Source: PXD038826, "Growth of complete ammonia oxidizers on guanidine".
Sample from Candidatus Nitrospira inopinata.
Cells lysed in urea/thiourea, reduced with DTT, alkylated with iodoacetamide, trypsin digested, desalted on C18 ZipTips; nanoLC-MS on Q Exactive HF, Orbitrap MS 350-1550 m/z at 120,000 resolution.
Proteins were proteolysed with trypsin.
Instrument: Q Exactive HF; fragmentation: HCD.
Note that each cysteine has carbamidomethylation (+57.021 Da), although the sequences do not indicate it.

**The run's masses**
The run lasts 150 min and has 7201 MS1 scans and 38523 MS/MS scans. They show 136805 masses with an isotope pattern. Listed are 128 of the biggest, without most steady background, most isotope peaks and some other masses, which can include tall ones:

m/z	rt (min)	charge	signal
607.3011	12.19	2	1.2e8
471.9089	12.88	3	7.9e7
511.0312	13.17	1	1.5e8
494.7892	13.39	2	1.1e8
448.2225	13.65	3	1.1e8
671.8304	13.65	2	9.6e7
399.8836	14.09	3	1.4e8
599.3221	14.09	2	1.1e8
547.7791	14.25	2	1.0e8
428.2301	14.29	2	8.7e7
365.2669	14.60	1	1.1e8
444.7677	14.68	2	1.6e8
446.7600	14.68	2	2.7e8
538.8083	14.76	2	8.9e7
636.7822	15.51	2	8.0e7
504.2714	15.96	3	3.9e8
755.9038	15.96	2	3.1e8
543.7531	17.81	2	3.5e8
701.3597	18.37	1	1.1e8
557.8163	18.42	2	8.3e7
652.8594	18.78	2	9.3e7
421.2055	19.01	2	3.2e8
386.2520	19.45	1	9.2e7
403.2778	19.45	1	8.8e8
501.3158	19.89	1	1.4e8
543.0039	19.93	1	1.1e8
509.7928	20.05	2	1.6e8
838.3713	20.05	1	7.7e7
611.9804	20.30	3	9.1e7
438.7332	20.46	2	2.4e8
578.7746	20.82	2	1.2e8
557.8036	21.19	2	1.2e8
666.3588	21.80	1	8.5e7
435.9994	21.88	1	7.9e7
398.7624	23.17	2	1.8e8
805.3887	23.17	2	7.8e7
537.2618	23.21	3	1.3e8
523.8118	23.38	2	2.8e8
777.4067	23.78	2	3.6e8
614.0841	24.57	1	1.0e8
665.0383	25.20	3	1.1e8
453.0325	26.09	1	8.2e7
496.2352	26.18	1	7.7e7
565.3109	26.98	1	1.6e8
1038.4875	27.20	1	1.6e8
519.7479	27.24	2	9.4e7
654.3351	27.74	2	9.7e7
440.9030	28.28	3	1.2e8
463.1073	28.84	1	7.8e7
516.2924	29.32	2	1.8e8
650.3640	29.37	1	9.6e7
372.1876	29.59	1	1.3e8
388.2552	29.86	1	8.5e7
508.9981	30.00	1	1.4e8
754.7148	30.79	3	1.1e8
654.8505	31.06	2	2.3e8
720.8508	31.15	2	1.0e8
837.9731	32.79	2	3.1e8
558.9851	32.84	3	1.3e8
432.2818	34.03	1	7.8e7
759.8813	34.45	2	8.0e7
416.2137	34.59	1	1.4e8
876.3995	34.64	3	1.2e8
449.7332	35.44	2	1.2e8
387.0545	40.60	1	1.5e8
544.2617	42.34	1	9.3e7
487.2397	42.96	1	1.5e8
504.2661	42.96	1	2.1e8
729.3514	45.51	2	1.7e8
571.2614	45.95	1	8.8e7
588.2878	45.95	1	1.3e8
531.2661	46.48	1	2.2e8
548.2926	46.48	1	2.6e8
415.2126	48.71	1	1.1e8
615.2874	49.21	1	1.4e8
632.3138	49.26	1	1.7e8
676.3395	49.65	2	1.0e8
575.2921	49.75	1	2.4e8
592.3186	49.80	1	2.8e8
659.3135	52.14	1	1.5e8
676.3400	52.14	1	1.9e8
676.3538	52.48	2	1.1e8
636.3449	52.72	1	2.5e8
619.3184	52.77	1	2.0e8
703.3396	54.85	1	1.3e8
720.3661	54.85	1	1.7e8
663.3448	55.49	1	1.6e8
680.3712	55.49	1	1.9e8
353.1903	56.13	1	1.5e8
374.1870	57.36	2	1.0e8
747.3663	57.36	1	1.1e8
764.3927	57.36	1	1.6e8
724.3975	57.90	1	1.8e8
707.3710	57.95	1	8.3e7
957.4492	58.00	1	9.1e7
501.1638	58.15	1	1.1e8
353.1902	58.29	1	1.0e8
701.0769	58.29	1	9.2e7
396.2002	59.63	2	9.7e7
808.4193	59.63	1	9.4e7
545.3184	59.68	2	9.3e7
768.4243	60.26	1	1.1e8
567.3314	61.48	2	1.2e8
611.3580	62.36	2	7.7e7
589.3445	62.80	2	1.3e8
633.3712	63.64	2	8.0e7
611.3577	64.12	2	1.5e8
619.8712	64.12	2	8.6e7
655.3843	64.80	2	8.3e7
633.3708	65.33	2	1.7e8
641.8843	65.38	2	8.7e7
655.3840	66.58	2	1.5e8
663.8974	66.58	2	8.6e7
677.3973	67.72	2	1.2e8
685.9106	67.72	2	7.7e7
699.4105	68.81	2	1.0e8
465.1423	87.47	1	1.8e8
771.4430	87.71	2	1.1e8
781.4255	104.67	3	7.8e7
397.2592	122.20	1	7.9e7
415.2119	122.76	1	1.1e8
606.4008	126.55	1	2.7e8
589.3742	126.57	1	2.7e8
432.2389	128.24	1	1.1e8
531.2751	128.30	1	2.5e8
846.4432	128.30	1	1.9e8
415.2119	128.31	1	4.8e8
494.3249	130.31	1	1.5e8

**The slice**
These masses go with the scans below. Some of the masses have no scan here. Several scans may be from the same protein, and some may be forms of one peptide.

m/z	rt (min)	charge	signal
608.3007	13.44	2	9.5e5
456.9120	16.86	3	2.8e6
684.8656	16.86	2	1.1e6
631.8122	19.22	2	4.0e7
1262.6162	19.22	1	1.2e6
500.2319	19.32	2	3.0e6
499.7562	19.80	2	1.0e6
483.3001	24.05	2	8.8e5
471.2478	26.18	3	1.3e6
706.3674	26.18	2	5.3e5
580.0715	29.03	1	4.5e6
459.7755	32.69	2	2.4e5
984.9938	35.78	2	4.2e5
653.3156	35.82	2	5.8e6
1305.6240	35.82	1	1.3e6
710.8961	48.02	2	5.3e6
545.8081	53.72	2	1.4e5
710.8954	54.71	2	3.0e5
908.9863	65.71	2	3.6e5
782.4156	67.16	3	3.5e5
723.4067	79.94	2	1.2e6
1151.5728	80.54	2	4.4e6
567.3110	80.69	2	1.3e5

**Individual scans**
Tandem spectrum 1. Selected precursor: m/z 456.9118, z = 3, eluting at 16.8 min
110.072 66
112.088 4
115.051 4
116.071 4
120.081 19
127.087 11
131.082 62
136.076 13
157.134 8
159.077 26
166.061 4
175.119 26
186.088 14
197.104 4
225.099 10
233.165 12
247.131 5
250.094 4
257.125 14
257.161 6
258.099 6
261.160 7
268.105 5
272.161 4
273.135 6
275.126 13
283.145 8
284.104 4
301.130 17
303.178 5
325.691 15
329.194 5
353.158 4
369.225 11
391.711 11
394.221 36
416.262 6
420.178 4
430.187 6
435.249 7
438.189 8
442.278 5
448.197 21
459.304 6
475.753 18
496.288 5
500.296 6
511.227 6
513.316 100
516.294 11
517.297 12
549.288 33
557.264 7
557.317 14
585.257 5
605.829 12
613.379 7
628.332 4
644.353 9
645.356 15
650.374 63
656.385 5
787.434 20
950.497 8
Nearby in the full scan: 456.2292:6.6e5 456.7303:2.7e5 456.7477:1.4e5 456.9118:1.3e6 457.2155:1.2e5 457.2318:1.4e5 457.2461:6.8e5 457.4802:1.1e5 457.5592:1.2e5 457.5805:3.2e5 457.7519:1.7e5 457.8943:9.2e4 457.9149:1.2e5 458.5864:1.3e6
Best match: SAIFYHHPLQR 99%
Source protein: Peptide methionine sulfoxide reductase MsrA (msrA, A0A0S4KV81, Candidatus Nitrospira)
Ion assignments: y1 175.119 | y2 303.178 | y3 416.262 | y4 513.316 | y4++ 257.161 | y5 650.374 | y5++ 325.691 | y6 787.434 | y6++ 394.221 | y7 950.497 | y7++ 475.753 | y8++ 549.288 | y9++ 605.829 | b2 159.077 | b3 272.161 | y4-NH3 496.288 | a2 131.082 | int IF-CO 233.165 | int HH-CO 247.131 | int IF 261.160 | int YH-CO 273.135 | int HH 275.126 | int YH 301.130 | int YHH 438.189 | int FYH 448.197 | int FYHH 585.257 | H immonium 110.072 | R-NH3 immonium 112.088 | F immonium 120.081 | Y immonium 136.076

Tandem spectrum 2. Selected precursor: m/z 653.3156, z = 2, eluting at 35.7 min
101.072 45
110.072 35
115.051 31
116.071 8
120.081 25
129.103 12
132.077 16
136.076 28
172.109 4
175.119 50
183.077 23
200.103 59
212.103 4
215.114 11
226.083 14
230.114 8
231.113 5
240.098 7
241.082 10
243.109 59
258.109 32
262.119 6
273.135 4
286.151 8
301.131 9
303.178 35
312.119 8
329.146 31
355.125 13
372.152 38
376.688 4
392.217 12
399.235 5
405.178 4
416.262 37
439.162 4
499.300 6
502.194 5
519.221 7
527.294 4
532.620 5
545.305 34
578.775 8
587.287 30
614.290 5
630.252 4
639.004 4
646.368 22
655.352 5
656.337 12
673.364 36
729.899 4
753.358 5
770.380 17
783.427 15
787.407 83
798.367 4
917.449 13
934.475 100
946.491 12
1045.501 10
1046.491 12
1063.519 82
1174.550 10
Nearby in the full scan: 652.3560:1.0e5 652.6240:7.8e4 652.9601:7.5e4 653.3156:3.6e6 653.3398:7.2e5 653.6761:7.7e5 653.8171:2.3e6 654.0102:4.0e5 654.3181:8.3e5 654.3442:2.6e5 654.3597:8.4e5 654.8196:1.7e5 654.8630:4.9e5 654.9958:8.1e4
Best match: [Carbamyl]-AQEFNQELQR 85% / another sequence or form 15%
Source protein: Putative Periplasmic chaperone Skp (NITINOP_2831, A0A0S4KZB8, Candidatus Nitrospira)
Ion assignments: y1 175.119 | y2 303.178 | y3 416.262 | y4 545.305 | y5 673.364 | y6 787.407 | y7 934.475 | y8 1063.519 | b1 115.051 | b2 243.109 | b3 372.152 | b4 519.221 | y2-NH3 286.151 | y3-NH3 399.235 | y4-H2O 527.294 | y5-H2O 655.352 | y5-NH3 656.337 | y6-NH3 770.380 | y7-NH3 917.449 | y8-H2O 1045.501 | y8-NH3 1046.491 | y9-NH3 1174.550 | y9-H2O++ 587.287 | b2-NH3 226.083 | b3-NH3 355.125 | b4-NH3 502.194 | a2 215.114 | int QE-CO 230.114 | int QE-H2O 240.098 | int QE 258.109 | int FN 262.119 | int QEF 405.178 | Q immonium 101.072 | F immonium 120.081

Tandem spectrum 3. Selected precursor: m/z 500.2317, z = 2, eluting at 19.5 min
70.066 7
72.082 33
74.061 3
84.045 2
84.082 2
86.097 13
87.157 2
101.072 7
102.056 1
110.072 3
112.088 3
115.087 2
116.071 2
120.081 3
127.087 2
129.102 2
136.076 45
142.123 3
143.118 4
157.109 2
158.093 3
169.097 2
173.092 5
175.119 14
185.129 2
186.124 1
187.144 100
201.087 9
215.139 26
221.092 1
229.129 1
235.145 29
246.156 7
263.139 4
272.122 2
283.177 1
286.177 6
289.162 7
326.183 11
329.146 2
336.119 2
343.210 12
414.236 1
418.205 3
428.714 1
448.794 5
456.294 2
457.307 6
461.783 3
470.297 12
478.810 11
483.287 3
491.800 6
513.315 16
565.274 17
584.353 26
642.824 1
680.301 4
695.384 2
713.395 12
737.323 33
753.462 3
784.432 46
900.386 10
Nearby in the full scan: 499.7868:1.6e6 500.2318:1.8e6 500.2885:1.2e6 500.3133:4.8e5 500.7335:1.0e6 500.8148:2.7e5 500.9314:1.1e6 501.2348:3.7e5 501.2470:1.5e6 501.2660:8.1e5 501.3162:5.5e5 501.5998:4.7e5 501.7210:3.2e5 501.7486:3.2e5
Best match: VYGDFEGGR 99%
Source protein: DUF3501 domain-containing protein (NITINOP_0532, A0A0S4KT24, Candidatus Nitrospira)
Ion assignments: y1 175.119 | y3 289.162 | y4 418.205 | y5 565.274 | y6 680.301 | y7 737.323 | y8 900.386 | b2 263.139 | y1-H2O 157.109 | y1-NH3 158.093 | a2 235.145 | int YGD 336.119 | V immonium 72.082 | E-H2O immonium 84.045 | E immonium 102.056 | R-NH3 immonium 112.088 | F immonium 120.081 | Y immonium 136.076
Apparently also in the isolation window: TIAEAGIPAR, 2+, precursor 499.79. Ions: b2 215.139 | y2 246.156 | b3 286.177 | y3 343.210 | y4 456.294 | y5 513.315 | y6 584.353 | y7 713.395 | y8 784.432

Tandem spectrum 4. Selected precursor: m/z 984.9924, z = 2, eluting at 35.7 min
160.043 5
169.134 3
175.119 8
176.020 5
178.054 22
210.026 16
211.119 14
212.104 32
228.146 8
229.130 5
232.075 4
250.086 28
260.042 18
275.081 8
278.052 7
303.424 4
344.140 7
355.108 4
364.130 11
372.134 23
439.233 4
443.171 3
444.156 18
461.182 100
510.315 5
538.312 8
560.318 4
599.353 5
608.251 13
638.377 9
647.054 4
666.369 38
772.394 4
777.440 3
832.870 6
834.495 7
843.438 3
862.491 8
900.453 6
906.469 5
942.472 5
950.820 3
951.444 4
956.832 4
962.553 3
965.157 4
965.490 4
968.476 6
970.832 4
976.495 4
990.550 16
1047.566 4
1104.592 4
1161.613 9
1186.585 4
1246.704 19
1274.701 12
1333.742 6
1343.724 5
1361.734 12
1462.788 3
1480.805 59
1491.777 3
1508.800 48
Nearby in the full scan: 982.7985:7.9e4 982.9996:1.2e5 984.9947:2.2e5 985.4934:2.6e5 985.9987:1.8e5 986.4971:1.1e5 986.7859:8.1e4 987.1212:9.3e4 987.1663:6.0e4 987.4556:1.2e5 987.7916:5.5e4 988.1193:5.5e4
Best match: ARPNVQPVQGGGISFPNCA 99%
Source protein: Threonine--tRNA ligase (thrS, A0A0S4KV23, Candidatus Nitrospira)
Ion assignments: y2 250.086 | y3 364.130 | y4 461.182 | y5 608.251 | b2 228.146 | b5 538.312 | b6 666.369 | b8 862.491 | b9 990.550 | b10 1047.566 | b11 1104.592 | b12 1161.613 | b13 1274.701 | b14 1361.734 | b15 1508.800 | y2-H2O 232.075 | y4-H2O 443.171 | y4-NH3 444.156 | b2-NH3 211.119 | b14-H2O 1343.724 | b15-NH3 1491.777 | a5 510.315 | a6 638.377 | a8 834.495 | a9 962.553 | a13 1246.704 | a14 1333.742 | a15 1480.805 | int PN 212.104 | int NC 275.081 | int PNC 372.134 | int PNVQ 439.233

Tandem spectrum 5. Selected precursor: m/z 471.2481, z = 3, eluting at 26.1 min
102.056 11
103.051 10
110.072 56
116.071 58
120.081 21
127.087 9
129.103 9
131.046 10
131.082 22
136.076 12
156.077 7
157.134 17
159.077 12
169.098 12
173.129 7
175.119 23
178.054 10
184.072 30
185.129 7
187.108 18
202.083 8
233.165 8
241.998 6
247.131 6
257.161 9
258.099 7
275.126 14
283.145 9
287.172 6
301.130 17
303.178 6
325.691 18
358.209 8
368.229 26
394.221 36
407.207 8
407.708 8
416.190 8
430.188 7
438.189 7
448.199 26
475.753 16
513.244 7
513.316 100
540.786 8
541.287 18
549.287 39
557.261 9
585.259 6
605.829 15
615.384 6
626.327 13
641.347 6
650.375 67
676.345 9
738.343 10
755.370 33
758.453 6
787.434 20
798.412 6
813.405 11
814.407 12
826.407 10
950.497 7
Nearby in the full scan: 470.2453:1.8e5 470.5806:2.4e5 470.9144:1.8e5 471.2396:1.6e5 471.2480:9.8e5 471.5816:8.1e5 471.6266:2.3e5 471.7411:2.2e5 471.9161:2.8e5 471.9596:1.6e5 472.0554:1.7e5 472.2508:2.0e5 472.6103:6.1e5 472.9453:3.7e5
Compared with scan 1, this peptide measures about 43.01 Da heavier. Shared peaks include that scan's y5, y5++, y6, y6++, y7, y7++, y8++ and y9++. Moved by the same mass: scan 1's b2 to 202.083.
Best match: [Carbamyl]-SAIFYHHPLQR 90%
Source protein: Peptide methionine sulfoxide reductase MsrA (msrA, A0A0S4KV81, Candidatus Nitrospira)
Ion assignments: y1 175.119 | y2 303.178 | y4 513.316 | y4++ 257.161 | y5 650.375 | y5++ 325.691 | y6 787.434 | y6++ 394.221 | y7 950.497 | y7++ 475.753 | y8++ 549.287 | y9++ 605.829 | y10++ 641.347 | b1 131.046 | b2 202.083 | b2-H2O 184.072 | a1 103.051 | a3 287.172 | int AI-CO 157.134 | int AI 185.129 | int HH-CO 247.131 | int HH 275.126 | int YH 301.130 | int YHH 438.189 | int FYH 448.199 | int FYHH 585.259 | H immonium 110.072 | F immonium 120.081 | Y immonium 136.076

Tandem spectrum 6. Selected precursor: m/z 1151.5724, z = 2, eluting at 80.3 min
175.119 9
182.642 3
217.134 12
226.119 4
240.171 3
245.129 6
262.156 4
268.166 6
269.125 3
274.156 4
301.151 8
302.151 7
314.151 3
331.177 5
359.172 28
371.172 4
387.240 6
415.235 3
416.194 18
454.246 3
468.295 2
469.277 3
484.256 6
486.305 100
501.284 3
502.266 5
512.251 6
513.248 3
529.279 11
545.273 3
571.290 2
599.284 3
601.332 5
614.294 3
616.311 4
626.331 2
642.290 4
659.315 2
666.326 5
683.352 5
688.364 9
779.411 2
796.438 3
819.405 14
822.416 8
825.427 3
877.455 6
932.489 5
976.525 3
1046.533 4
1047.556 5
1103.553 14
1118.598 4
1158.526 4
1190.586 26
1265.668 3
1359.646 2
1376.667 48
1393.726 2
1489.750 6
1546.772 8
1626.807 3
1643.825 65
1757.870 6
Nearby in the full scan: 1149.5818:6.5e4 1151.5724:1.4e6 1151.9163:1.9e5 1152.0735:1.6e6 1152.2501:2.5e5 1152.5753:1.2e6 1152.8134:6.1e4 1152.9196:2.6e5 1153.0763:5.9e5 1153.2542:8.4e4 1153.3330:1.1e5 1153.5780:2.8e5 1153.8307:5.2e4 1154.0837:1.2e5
Best match: [Carbamyl]-SLGPFNPGIWSGNIMSDPTLR 80% / another sequence or form 20%
Source protein: Putative Nitrite oxidoreductase, mebrane subunit (NITINOP_3303, A0A0S4KV42, Candidatus Nitrospira), if the peptide is right
Ion assignments: y1 175.119 | y4 486.305 | y5 601.332 | y6 688.364 | y7 819.405 | y8 932.489 | y9 1046.533 | y10 1103.553 | y11 1190.586 | y12 1376.667 | y13 1489.750 | y14 1546.772 | y15 1643.825 | y15++ 822.416 | y16 1757.870 | b3 301.151 | b5 545.273 | b6 659.315 | y4-H2O 468.295 | y4-NH3 469.277 | y12-NH3 1359.646 | y15-NH3 1626.807 | b2-H2O 226.119 | b6-NH3 642.290 | int PF-CO 217.134 | int PF 245.129 | int LGP 268.166 | int NPG 269.125 | int GPF 302.151 | int PFN 359.172 | int LGPF 415.235 | int GPFN 416.194 | int PGIW 454.246 | int PFNPG 513.248 | int PFNPGI 626.331

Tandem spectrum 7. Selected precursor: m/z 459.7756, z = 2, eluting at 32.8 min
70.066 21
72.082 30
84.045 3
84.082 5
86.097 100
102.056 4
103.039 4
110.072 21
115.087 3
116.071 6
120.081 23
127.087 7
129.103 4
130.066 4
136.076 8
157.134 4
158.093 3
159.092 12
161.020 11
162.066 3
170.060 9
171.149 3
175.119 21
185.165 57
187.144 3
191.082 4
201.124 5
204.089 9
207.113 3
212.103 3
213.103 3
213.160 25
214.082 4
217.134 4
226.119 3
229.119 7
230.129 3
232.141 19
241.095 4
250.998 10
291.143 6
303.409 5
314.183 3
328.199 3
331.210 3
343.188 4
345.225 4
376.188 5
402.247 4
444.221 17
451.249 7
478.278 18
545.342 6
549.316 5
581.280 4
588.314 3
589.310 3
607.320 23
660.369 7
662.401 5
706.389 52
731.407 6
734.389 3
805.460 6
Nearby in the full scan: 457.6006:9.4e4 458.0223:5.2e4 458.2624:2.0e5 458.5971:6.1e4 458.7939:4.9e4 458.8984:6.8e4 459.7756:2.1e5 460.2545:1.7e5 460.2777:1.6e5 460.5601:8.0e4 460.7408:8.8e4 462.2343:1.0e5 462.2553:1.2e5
Best match: IVVEFVGR 99%
Source protein: Riboflavin biosynthesis protein (ribF, A0A0S4KW98, Candidatus Nitrospira)
Ion assignments: y1 175.119 | y2 232.141 | y3 331.210 | y4 478.278 | y5 607.320 | y6 706.389 | y7 805.460 | b2 213.160 | y1-NH3 158.093 | y3-NH3 314.183 | y5-H2O 589.310 | a2 185.165 | int VE-CO 201.124 | int VE 229.119 | int VEF 376.188 | V immonium 72.082 | E-H2O immonium 84.045 | L/I immonium 86.097 | E immonium 102.056 | F immonium 120.081

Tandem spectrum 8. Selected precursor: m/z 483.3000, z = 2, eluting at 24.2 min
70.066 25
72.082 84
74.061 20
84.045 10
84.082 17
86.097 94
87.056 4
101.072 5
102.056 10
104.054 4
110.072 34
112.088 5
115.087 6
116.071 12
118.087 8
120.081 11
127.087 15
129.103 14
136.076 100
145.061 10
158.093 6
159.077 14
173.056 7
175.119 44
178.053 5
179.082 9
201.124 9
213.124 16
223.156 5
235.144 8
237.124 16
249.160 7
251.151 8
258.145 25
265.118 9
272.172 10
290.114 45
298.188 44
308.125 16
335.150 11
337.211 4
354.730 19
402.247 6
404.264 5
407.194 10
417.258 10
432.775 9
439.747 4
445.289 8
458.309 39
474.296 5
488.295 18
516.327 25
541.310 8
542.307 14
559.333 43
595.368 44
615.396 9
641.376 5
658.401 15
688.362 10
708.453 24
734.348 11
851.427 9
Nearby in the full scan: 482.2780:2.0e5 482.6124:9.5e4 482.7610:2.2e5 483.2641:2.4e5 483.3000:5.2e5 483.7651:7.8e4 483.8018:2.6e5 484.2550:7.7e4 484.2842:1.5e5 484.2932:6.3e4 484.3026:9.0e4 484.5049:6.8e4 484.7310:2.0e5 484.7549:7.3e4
Best match: TGVLHGLLR 99%
Source protein: Threonine--tRNA ligase (thrS, A0A0S4KV23, Candidatus Nitrospira)
Ion assignments: y1 175.119 | y4 458.309 | y5 595.368 | y5++ 298.188 | y6 708.453 | y6++ 354.730 | y7++ 404.264 | y8++ 432.775 | b2 159.077 | b3 258.145 | y1-NH3 158.093 | a1 74.061 | precursor-H2O++ 474.296 | int LH-CO 223.156 | int LH 251.151 | V immonium 72.082 | L/I immonium 86.097 | H immonium 110.072 | R-NH3 immonium 112.088

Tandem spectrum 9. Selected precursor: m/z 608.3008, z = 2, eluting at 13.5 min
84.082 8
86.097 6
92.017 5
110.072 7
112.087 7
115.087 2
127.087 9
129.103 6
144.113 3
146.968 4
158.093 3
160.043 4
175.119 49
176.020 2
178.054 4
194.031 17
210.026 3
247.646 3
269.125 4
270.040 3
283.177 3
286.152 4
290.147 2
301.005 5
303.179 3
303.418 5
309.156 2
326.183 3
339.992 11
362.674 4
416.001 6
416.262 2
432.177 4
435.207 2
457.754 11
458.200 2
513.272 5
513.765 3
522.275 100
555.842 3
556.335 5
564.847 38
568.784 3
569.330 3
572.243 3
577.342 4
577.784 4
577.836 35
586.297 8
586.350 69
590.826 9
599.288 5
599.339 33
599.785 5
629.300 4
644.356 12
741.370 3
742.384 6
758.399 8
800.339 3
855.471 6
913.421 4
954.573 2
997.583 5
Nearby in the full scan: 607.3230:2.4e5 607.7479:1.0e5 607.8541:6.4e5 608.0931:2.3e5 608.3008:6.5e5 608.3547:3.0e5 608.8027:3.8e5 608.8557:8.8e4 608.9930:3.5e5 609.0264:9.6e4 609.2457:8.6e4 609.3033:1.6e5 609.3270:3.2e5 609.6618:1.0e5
Best match: GDERNPMLQR 99%
Source protein: Threonine--tRNA ligase (thrS, A0A0S4KV23, Candidatus Nitrospira)
Ion assignments: y1 175.119 | y2 303.179 | y3 416.262 | y5 644.356 | y6 758.399 | y7++ 457.754 | y8++ 522.275 | b4 458.200 | b5 572.243 | b7 800.339 | b8 913.421 | y1-NH3 158.093 | y2-NH3 286.152 | y6-NH3 741.370 | y8-H2O++ 513.272 | y8-NH3++ 513.765 | precursor-H2O++ 599.288 | precursor-NH3++ 599.785 | L/I immonium 86.097 | R-NH3 immonium 112.087

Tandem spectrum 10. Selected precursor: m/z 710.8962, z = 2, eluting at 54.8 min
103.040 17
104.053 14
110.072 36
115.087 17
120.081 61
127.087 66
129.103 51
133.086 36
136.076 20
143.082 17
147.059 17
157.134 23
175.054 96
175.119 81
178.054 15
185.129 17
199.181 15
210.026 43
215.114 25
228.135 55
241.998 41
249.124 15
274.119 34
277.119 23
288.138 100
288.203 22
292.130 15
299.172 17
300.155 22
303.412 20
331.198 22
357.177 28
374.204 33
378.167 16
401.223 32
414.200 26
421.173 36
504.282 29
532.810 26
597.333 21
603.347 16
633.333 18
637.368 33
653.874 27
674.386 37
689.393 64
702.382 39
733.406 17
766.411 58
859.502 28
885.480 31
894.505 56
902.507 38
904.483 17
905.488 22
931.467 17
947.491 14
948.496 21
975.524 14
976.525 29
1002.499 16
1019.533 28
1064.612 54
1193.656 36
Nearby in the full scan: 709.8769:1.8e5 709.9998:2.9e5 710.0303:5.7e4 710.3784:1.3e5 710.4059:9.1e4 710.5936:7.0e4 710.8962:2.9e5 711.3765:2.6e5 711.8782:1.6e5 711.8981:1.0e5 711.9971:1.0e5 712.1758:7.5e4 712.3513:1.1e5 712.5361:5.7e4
Best match: [Carbamyl]-ALEGLKEYVSIR 80% / another sequence or form 20%
Source protein: Putative Periplasmic chaperone Skp (NITINOP_2831, A0A0S4KZB8, Candidatus Nitrospira), if the peptide is right
Ion assignments: y1 175.119 | y2 288.203 | y5 637.368 | y6 766.411 | y7 894.505 | y9 1064.612 | y9++ 532.810 | y10 1193.656 | y10++ 597.333 | y11++ 653.874 | b2 228.135 | b3 357.177 | b4 414.200 | b8 947.491 | precursor-NH3++ 702.382 | int LEG 300.155 | Y immonium 136.076

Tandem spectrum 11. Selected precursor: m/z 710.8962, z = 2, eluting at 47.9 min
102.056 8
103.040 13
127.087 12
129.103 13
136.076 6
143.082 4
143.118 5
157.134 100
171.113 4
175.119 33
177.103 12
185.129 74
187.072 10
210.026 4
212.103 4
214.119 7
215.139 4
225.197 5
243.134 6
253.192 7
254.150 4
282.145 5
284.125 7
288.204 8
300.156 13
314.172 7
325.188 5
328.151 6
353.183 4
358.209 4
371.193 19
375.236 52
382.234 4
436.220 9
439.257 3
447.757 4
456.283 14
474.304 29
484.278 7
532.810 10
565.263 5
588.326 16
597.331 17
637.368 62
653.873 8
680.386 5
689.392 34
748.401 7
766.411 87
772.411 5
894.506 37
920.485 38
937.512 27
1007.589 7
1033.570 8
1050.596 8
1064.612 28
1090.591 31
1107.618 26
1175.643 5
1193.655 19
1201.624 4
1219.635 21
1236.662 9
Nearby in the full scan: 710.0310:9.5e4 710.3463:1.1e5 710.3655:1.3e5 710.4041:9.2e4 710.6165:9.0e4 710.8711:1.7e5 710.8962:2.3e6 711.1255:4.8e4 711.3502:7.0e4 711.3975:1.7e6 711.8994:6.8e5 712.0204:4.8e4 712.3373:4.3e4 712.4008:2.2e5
Best match: ALEGLK[Carbamyl]EYVSIR 90%
Source protein: Putative Periplasmic chaperone Skp (NITINOP_2831, A0A0S4KZB8, Candidatus Nitrospira)
Ion assignments: y1 175.119 | y2 288.204 | y3 375.236 | y4 474.304 | y5 637.368 | y6 766.411 | y7 937.512 | y8 1050.596 | y9 1107.618 | y10 1236.662 | b2 185.129 | b3 314.172 | b4 371.193 | b5 484.278 | y3-NH3 358.209 | y6-H2O 748.401 | y7-NH3 920.485 | y8-NH3 1033.570 | y9-NH3 1090.591 | y10-NH3 1219.635 | b4-H2O 353.183 | a2 157.134 | a5 456.283 | int GL-CO 143.118 | int GL 171.113 | int EG 187.072 | int LE-CO 215.139 | int LE 243.134 | int LEG-H2O 282.145 | int LEG 300.156 | E immonium 102.056 | Y immonium 136.076

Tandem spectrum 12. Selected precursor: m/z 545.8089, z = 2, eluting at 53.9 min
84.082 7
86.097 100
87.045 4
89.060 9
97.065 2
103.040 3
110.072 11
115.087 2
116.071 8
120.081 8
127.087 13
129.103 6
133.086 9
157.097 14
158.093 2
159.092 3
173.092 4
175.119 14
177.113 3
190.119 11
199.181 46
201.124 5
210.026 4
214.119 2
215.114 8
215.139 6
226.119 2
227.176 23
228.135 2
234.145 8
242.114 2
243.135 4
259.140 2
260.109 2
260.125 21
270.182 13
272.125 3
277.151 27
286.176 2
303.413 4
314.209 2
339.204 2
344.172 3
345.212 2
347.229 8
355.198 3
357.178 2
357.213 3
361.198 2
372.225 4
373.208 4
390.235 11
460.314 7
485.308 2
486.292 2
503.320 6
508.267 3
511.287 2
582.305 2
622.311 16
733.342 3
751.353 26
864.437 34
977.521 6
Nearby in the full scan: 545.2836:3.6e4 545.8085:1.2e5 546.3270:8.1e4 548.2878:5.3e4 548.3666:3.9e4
Best match: LLIENFWR 99%
Source protein: Threonine--tRNA ligase (thrS, A0A0S4KV23, Candidatus Nitrospira)
Ion assignments: y1 175.119 | y2 361.198 | y3 508.267 | y4 622.311 | y5 751.353 | y6 864.437 | y7 977.521 | b2 227.176 | y1-NH3 158.093 | y2-NH3 344.172 | y5-H2O 733.342 | a2 199.181 | int IE-CO 215.139 | int IE 243.135 | int IEN 357.178 | L/I immonium 86.097 | F immonium 120.081 | W immonium 159.092

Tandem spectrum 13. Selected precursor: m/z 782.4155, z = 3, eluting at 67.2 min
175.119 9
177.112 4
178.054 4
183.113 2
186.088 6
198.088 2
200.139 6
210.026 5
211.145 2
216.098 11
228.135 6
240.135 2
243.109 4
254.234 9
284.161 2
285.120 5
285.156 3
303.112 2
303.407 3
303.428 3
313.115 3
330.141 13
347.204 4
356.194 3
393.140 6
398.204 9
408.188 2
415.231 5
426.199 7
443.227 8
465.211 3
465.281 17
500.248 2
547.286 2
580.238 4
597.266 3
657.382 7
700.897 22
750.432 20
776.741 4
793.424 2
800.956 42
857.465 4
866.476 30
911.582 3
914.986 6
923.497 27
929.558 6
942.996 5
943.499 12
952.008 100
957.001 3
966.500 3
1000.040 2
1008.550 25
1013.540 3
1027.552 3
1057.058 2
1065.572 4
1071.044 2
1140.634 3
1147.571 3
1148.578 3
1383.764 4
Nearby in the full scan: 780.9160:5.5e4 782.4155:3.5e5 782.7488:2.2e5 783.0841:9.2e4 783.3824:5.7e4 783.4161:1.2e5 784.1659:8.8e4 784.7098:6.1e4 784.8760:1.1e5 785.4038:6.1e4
Best match: SGANLGNMTVSGVIDLLRAETAR 99%
Source protein: Threonine--tRNA ligase (thrS, A0A0S4KV23, Candidatus Nitrospira)
Ion assignments: y1 175.119 | y3 347.204 | y5 547.286 | y8 929.558 | y8++ 465.281 | y12++ 657.382 | y13++ 700.897 | y14++ 750.432 | y15++ 800.956 | y16++ 866.476 | y17++ 923.497 | y18++ 952.008 | y19++ 1008.550 | y20++ 1065.572 | b3 216.098 | b4 330.141 | b5 443.227 | b6 500.248 | y9-NH3 1027.552 | y10-NH3 1140.634 | y13-NH3 1383.764 | y16-H2O++ 857.465 | y17-NH3++ 914.986 | y18-H2O++ 942.996 | y18-NH3++ 943.499 | y19-NH3++ 1000.040 | y20-NH3++ 1057.058 | b3-H2O 198.088 | b4-NH3 313.115 | b5-NH3 426.199 | b7-NH3 597.266 | a5 415.231 | precursor-NH3+++ 776.741 | int AN 186.088 | int NL-CO 200.139 | int NL 228.135 | int GAN 243.109 | int NLG 285.156 | int GNM 303.112 | int GANL 356.194

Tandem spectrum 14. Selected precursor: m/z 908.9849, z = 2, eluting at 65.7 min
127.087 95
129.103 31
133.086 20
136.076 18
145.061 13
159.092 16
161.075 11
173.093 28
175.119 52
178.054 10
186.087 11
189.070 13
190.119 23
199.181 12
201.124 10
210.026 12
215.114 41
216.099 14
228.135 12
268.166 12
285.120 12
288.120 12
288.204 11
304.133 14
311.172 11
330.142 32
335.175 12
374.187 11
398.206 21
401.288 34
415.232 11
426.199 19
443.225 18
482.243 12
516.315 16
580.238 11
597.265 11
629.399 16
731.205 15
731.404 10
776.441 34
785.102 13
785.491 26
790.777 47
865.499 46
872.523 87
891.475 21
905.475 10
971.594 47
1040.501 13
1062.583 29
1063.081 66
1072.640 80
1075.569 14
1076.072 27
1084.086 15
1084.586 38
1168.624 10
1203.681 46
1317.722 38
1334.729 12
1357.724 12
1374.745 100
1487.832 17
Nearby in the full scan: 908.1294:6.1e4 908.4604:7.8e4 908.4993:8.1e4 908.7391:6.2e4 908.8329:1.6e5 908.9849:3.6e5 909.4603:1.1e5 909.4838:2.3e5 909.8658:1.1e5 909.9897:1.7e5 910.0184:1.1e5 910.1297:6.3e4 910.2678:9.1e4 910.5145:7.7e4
Compared with scan 13, this peptide measures about 528.27 Da lighter. Shared peaks include scan 13's b3, b4, b5 and y1. Shifted by that mass: that scan's y8 to 401.288 (y3 here).
Best match: SGANLGNMTVSGVIDLLR 99%
Source protein: Threonine--tRNA ligase (thrS, A0A0S4KV23, Candidatus Nitrospira)
Ion assignments: y1 175.119 | y2 288.204 | y3 401.288 | y4 516.315 | y5 629.399 | y7 785.491 | y8 872.523 | y9 971.594 | y10 1072.640 | y11 1203.681 | y12 1317.722 | y13 1374.745 | y14 1487.832 | b2 145.061 | b3 216.099 | b4 330.142 | b5 443.225 | y13-NH3 1357.724 | b5-NH3 426.199 | b7-NH3 597.265 | a5 415.232 | int AN 186.087 | int TV 201.124 | int NL 228.135

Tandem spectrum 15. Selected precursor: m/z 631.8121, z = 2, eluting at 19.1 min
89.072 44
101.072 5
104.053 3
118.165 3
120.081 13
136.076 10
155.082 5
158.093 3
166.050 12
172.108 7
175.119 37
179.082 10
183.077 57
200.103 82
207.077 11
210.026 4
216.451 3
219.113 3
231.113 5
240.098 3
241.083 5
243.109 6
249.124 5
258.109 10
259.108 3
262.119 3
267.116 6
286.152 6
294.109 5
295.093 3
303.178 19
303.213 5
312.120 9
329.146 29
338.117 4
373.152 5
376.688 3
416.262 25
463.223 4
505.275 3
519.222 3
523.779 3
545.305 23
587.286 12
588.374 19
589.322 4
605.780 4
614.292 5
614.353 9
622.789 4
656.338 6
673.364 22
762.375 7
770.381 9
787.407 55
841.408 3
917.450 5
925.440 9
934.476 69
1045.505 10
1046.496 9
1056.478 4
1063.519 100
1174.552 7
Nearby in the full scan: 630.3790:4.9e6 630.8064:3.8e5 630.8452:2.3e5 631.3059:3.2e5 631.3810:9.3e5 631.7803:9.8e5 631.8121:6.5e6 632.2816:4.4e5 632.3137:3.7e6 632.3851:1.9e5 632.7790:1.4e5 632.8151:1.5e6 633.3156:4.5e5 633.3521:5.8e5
Compared with scan 2, this peptide measures about 43.01 Da lighter. Recurring here: scan 2's y1, y2, y3, y4, y5, y6, y7 and y8. Moved by the same mass: scan 2's b2 to 200.103, b3 to 329.146.
Best match: AQEFNQELQR 99%
Source protein: Putative Periplasmic chaperone Skp (NITINOP_2831, A0A0S4KZB8, Candidatus Nitrospira)
Ion assignments: y1 175.119 | y2 303.178 | y3 416.262 | y4 545.305 | y5 673.364 | y6 787.407 | y7 934.476 | y8 1063.519 | b2 200.103 | b3 329.146 | y1-NH3 158.093 | y2-NH3 286.152 | y5-NH3 656.338 | y6-NH3 770.381 | y7-NH3 917.450 | y8-H2O 1045.505 | y8-NH3 1046.496 | y9-NH3 1174.552 | y9-H2O++ 587.286 | b2-NH3 183.077 | b3-NH3 312.120 | a2 172.108 | int QE-H2O 240.098 | int NQ 243.109 | int QE 258.109 | int FN 262.119 | int QEFN 519.222 | Q immonium 101.072 | F immonium 120.081

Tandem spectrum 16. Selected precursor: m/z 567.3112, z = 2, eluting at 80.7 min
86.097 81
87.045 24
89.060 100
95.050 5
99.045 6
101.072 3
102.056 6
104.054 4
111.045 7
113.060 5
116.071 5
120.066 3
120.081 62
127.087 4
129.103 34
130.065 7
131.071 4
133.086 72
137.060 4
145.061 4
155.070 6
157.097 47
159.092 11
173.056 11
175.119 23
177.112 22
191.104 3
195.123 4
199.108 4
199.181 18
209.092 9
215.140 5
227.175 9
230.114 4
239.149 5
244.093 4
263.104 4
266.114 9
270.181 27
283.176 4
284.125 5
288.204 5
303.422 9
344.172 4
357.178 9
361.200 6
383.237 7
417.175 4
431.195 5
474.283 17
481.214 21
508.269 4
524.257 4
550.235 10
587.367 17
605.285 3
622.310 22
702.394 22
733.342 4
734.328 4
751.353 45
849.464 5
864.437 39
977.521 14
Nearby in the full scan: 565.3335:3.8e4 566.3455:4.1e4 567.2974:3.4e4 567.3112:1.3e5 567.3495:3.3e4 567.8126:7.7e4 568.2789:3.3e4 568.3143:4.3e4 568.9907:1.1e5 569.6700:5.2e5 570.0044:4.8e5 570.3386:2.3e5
Relative to scan 12, this peptide measures about 43.00 Da heavier. The peaks in common include scan 12's y1, y2, y3, y4, y5, y6 and y7. Moved by the same mass: scan 12's b2 to 270.181.
Best match: [Carbamyl]-LLIENFWR 90%
Source protein: Threonine--tRNA ligase (thrS, A0A0S4KV23, Candidatus Nitrospira)
Ion assignments: y1 175.119 | y2 361.200 | y3 508.269 | y4 622.310 | y5 751.353 | y6 864.437 | y7 977.521 | b1 157.097 | b2 270.181 | y2-NH3 344.172 | y4-NH3 605.285 | y5-H2O 733.342 | y5-NH3 734.328 | a1 129.103 | int LI-CO 199.181 | int LI 227.175 | int EN 244.093 | int IEN 357.178 | L/I immonium 86.097 | E immonium 102.056 | F immonium 120.081 | W immonium 159.092

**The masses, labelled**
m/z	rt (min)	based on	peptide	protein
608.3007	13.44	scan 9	GDERNPMLQR	thrS
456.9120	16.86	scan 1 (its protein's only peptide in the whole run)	SAIFYHHPLQR	msrA (rests on one peptide)
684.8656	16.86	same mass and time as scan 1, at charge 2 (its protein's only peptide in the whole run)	SAIFYHHPLQR	msrA (rests on one peptide)
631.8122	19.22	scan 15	AQEFNQELQR	Putative Periplasmic chaperone Skp (A0A0S4KZB8)
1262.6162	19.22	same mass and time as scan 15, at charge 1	AQEFNQELQR	Putative Periplasmic chaperone Skp (A0A0S4KZB8)
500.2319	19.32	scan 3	VYGDFEGGR	DUF3501 domain-containing protein (A0A0S4KT24)
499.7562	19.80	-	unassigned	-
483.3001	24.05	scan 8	TGVLHGLLR	thrS
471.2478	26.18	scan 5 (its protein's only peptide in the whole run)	[Carbamyl]-SAIFYHHPLQR	msrA (rests on one peptide)
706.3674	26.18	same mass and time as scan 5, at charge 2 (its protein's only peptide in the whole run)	[Carbamyl]-SAIFYHHPLQR	msrA (rests on one peptide)
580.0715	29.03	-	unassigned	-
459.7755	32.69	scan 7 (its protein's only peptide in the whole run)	IVVEFVGR	ribF (rests on one peptide)
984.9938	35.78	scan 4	ARPNVQPVQGGGISFPNCA	thrS
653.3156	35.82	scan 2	[Carbamyl]-AQEFNQELQR	Putative Periplasmic chaperone Skp (A0A0S4KZB8)
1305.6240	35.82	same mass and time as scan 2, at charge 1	[Carbamyl]-AQEFNQELQR	Putative Periplasmic chaperone Skp (A0A0S4KZB8)
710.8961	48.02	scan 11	ALEGLK[Carbamyl]EYVSIR	Putative Periplasmic chaperone Skp (A0A0S4KZB8)
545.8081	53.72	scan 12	LLIENFWR	thrS
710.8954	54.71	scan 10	[Carbamyl]-ALEGLKEYVSIR (uncertain)	Putative Periplasmic chaperone Skp (A0A0S4KZB8), if the peptide is right
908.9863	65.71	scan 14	SGANLGNMTVSGVIDLLR	thrS
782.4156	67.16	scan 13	SGANLGNMTVSGVIDLLRAETAR	thrS
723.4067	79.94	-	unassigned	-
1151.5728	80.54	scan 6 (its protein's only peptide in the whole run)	[Carbamyl]-SLGPFNPGIWSGNIMSDPTLR (uncertain)	Putative Nitrite oxidoreductase, mebrane subunit (A0A0S4KV42), if the peptide is right (rests on one peptide)
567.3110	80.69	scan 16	[Carbamyl]-LLIENFWR	thrS

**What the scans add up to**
- Scans 2, 11 and 15: 2 peptides of Putative Periplasmic chaperone Skp (NITINOP_2831, A0A0S4KZB8, Candidatus Nitrospira). These scans cover residues 52-63 and 111-120 of its 183 residues. Scan 10 may belong here too.
- Scans 4, 8, 9, 12, 13, 14 and 16: 6 peptides of Threonine--tRNA ligase (thrS, A0A0S4KV23, Candidatus Nitrospira). These scans cover residues 206-215, 274-281, 367-375 and 612-653 of its 653 residues.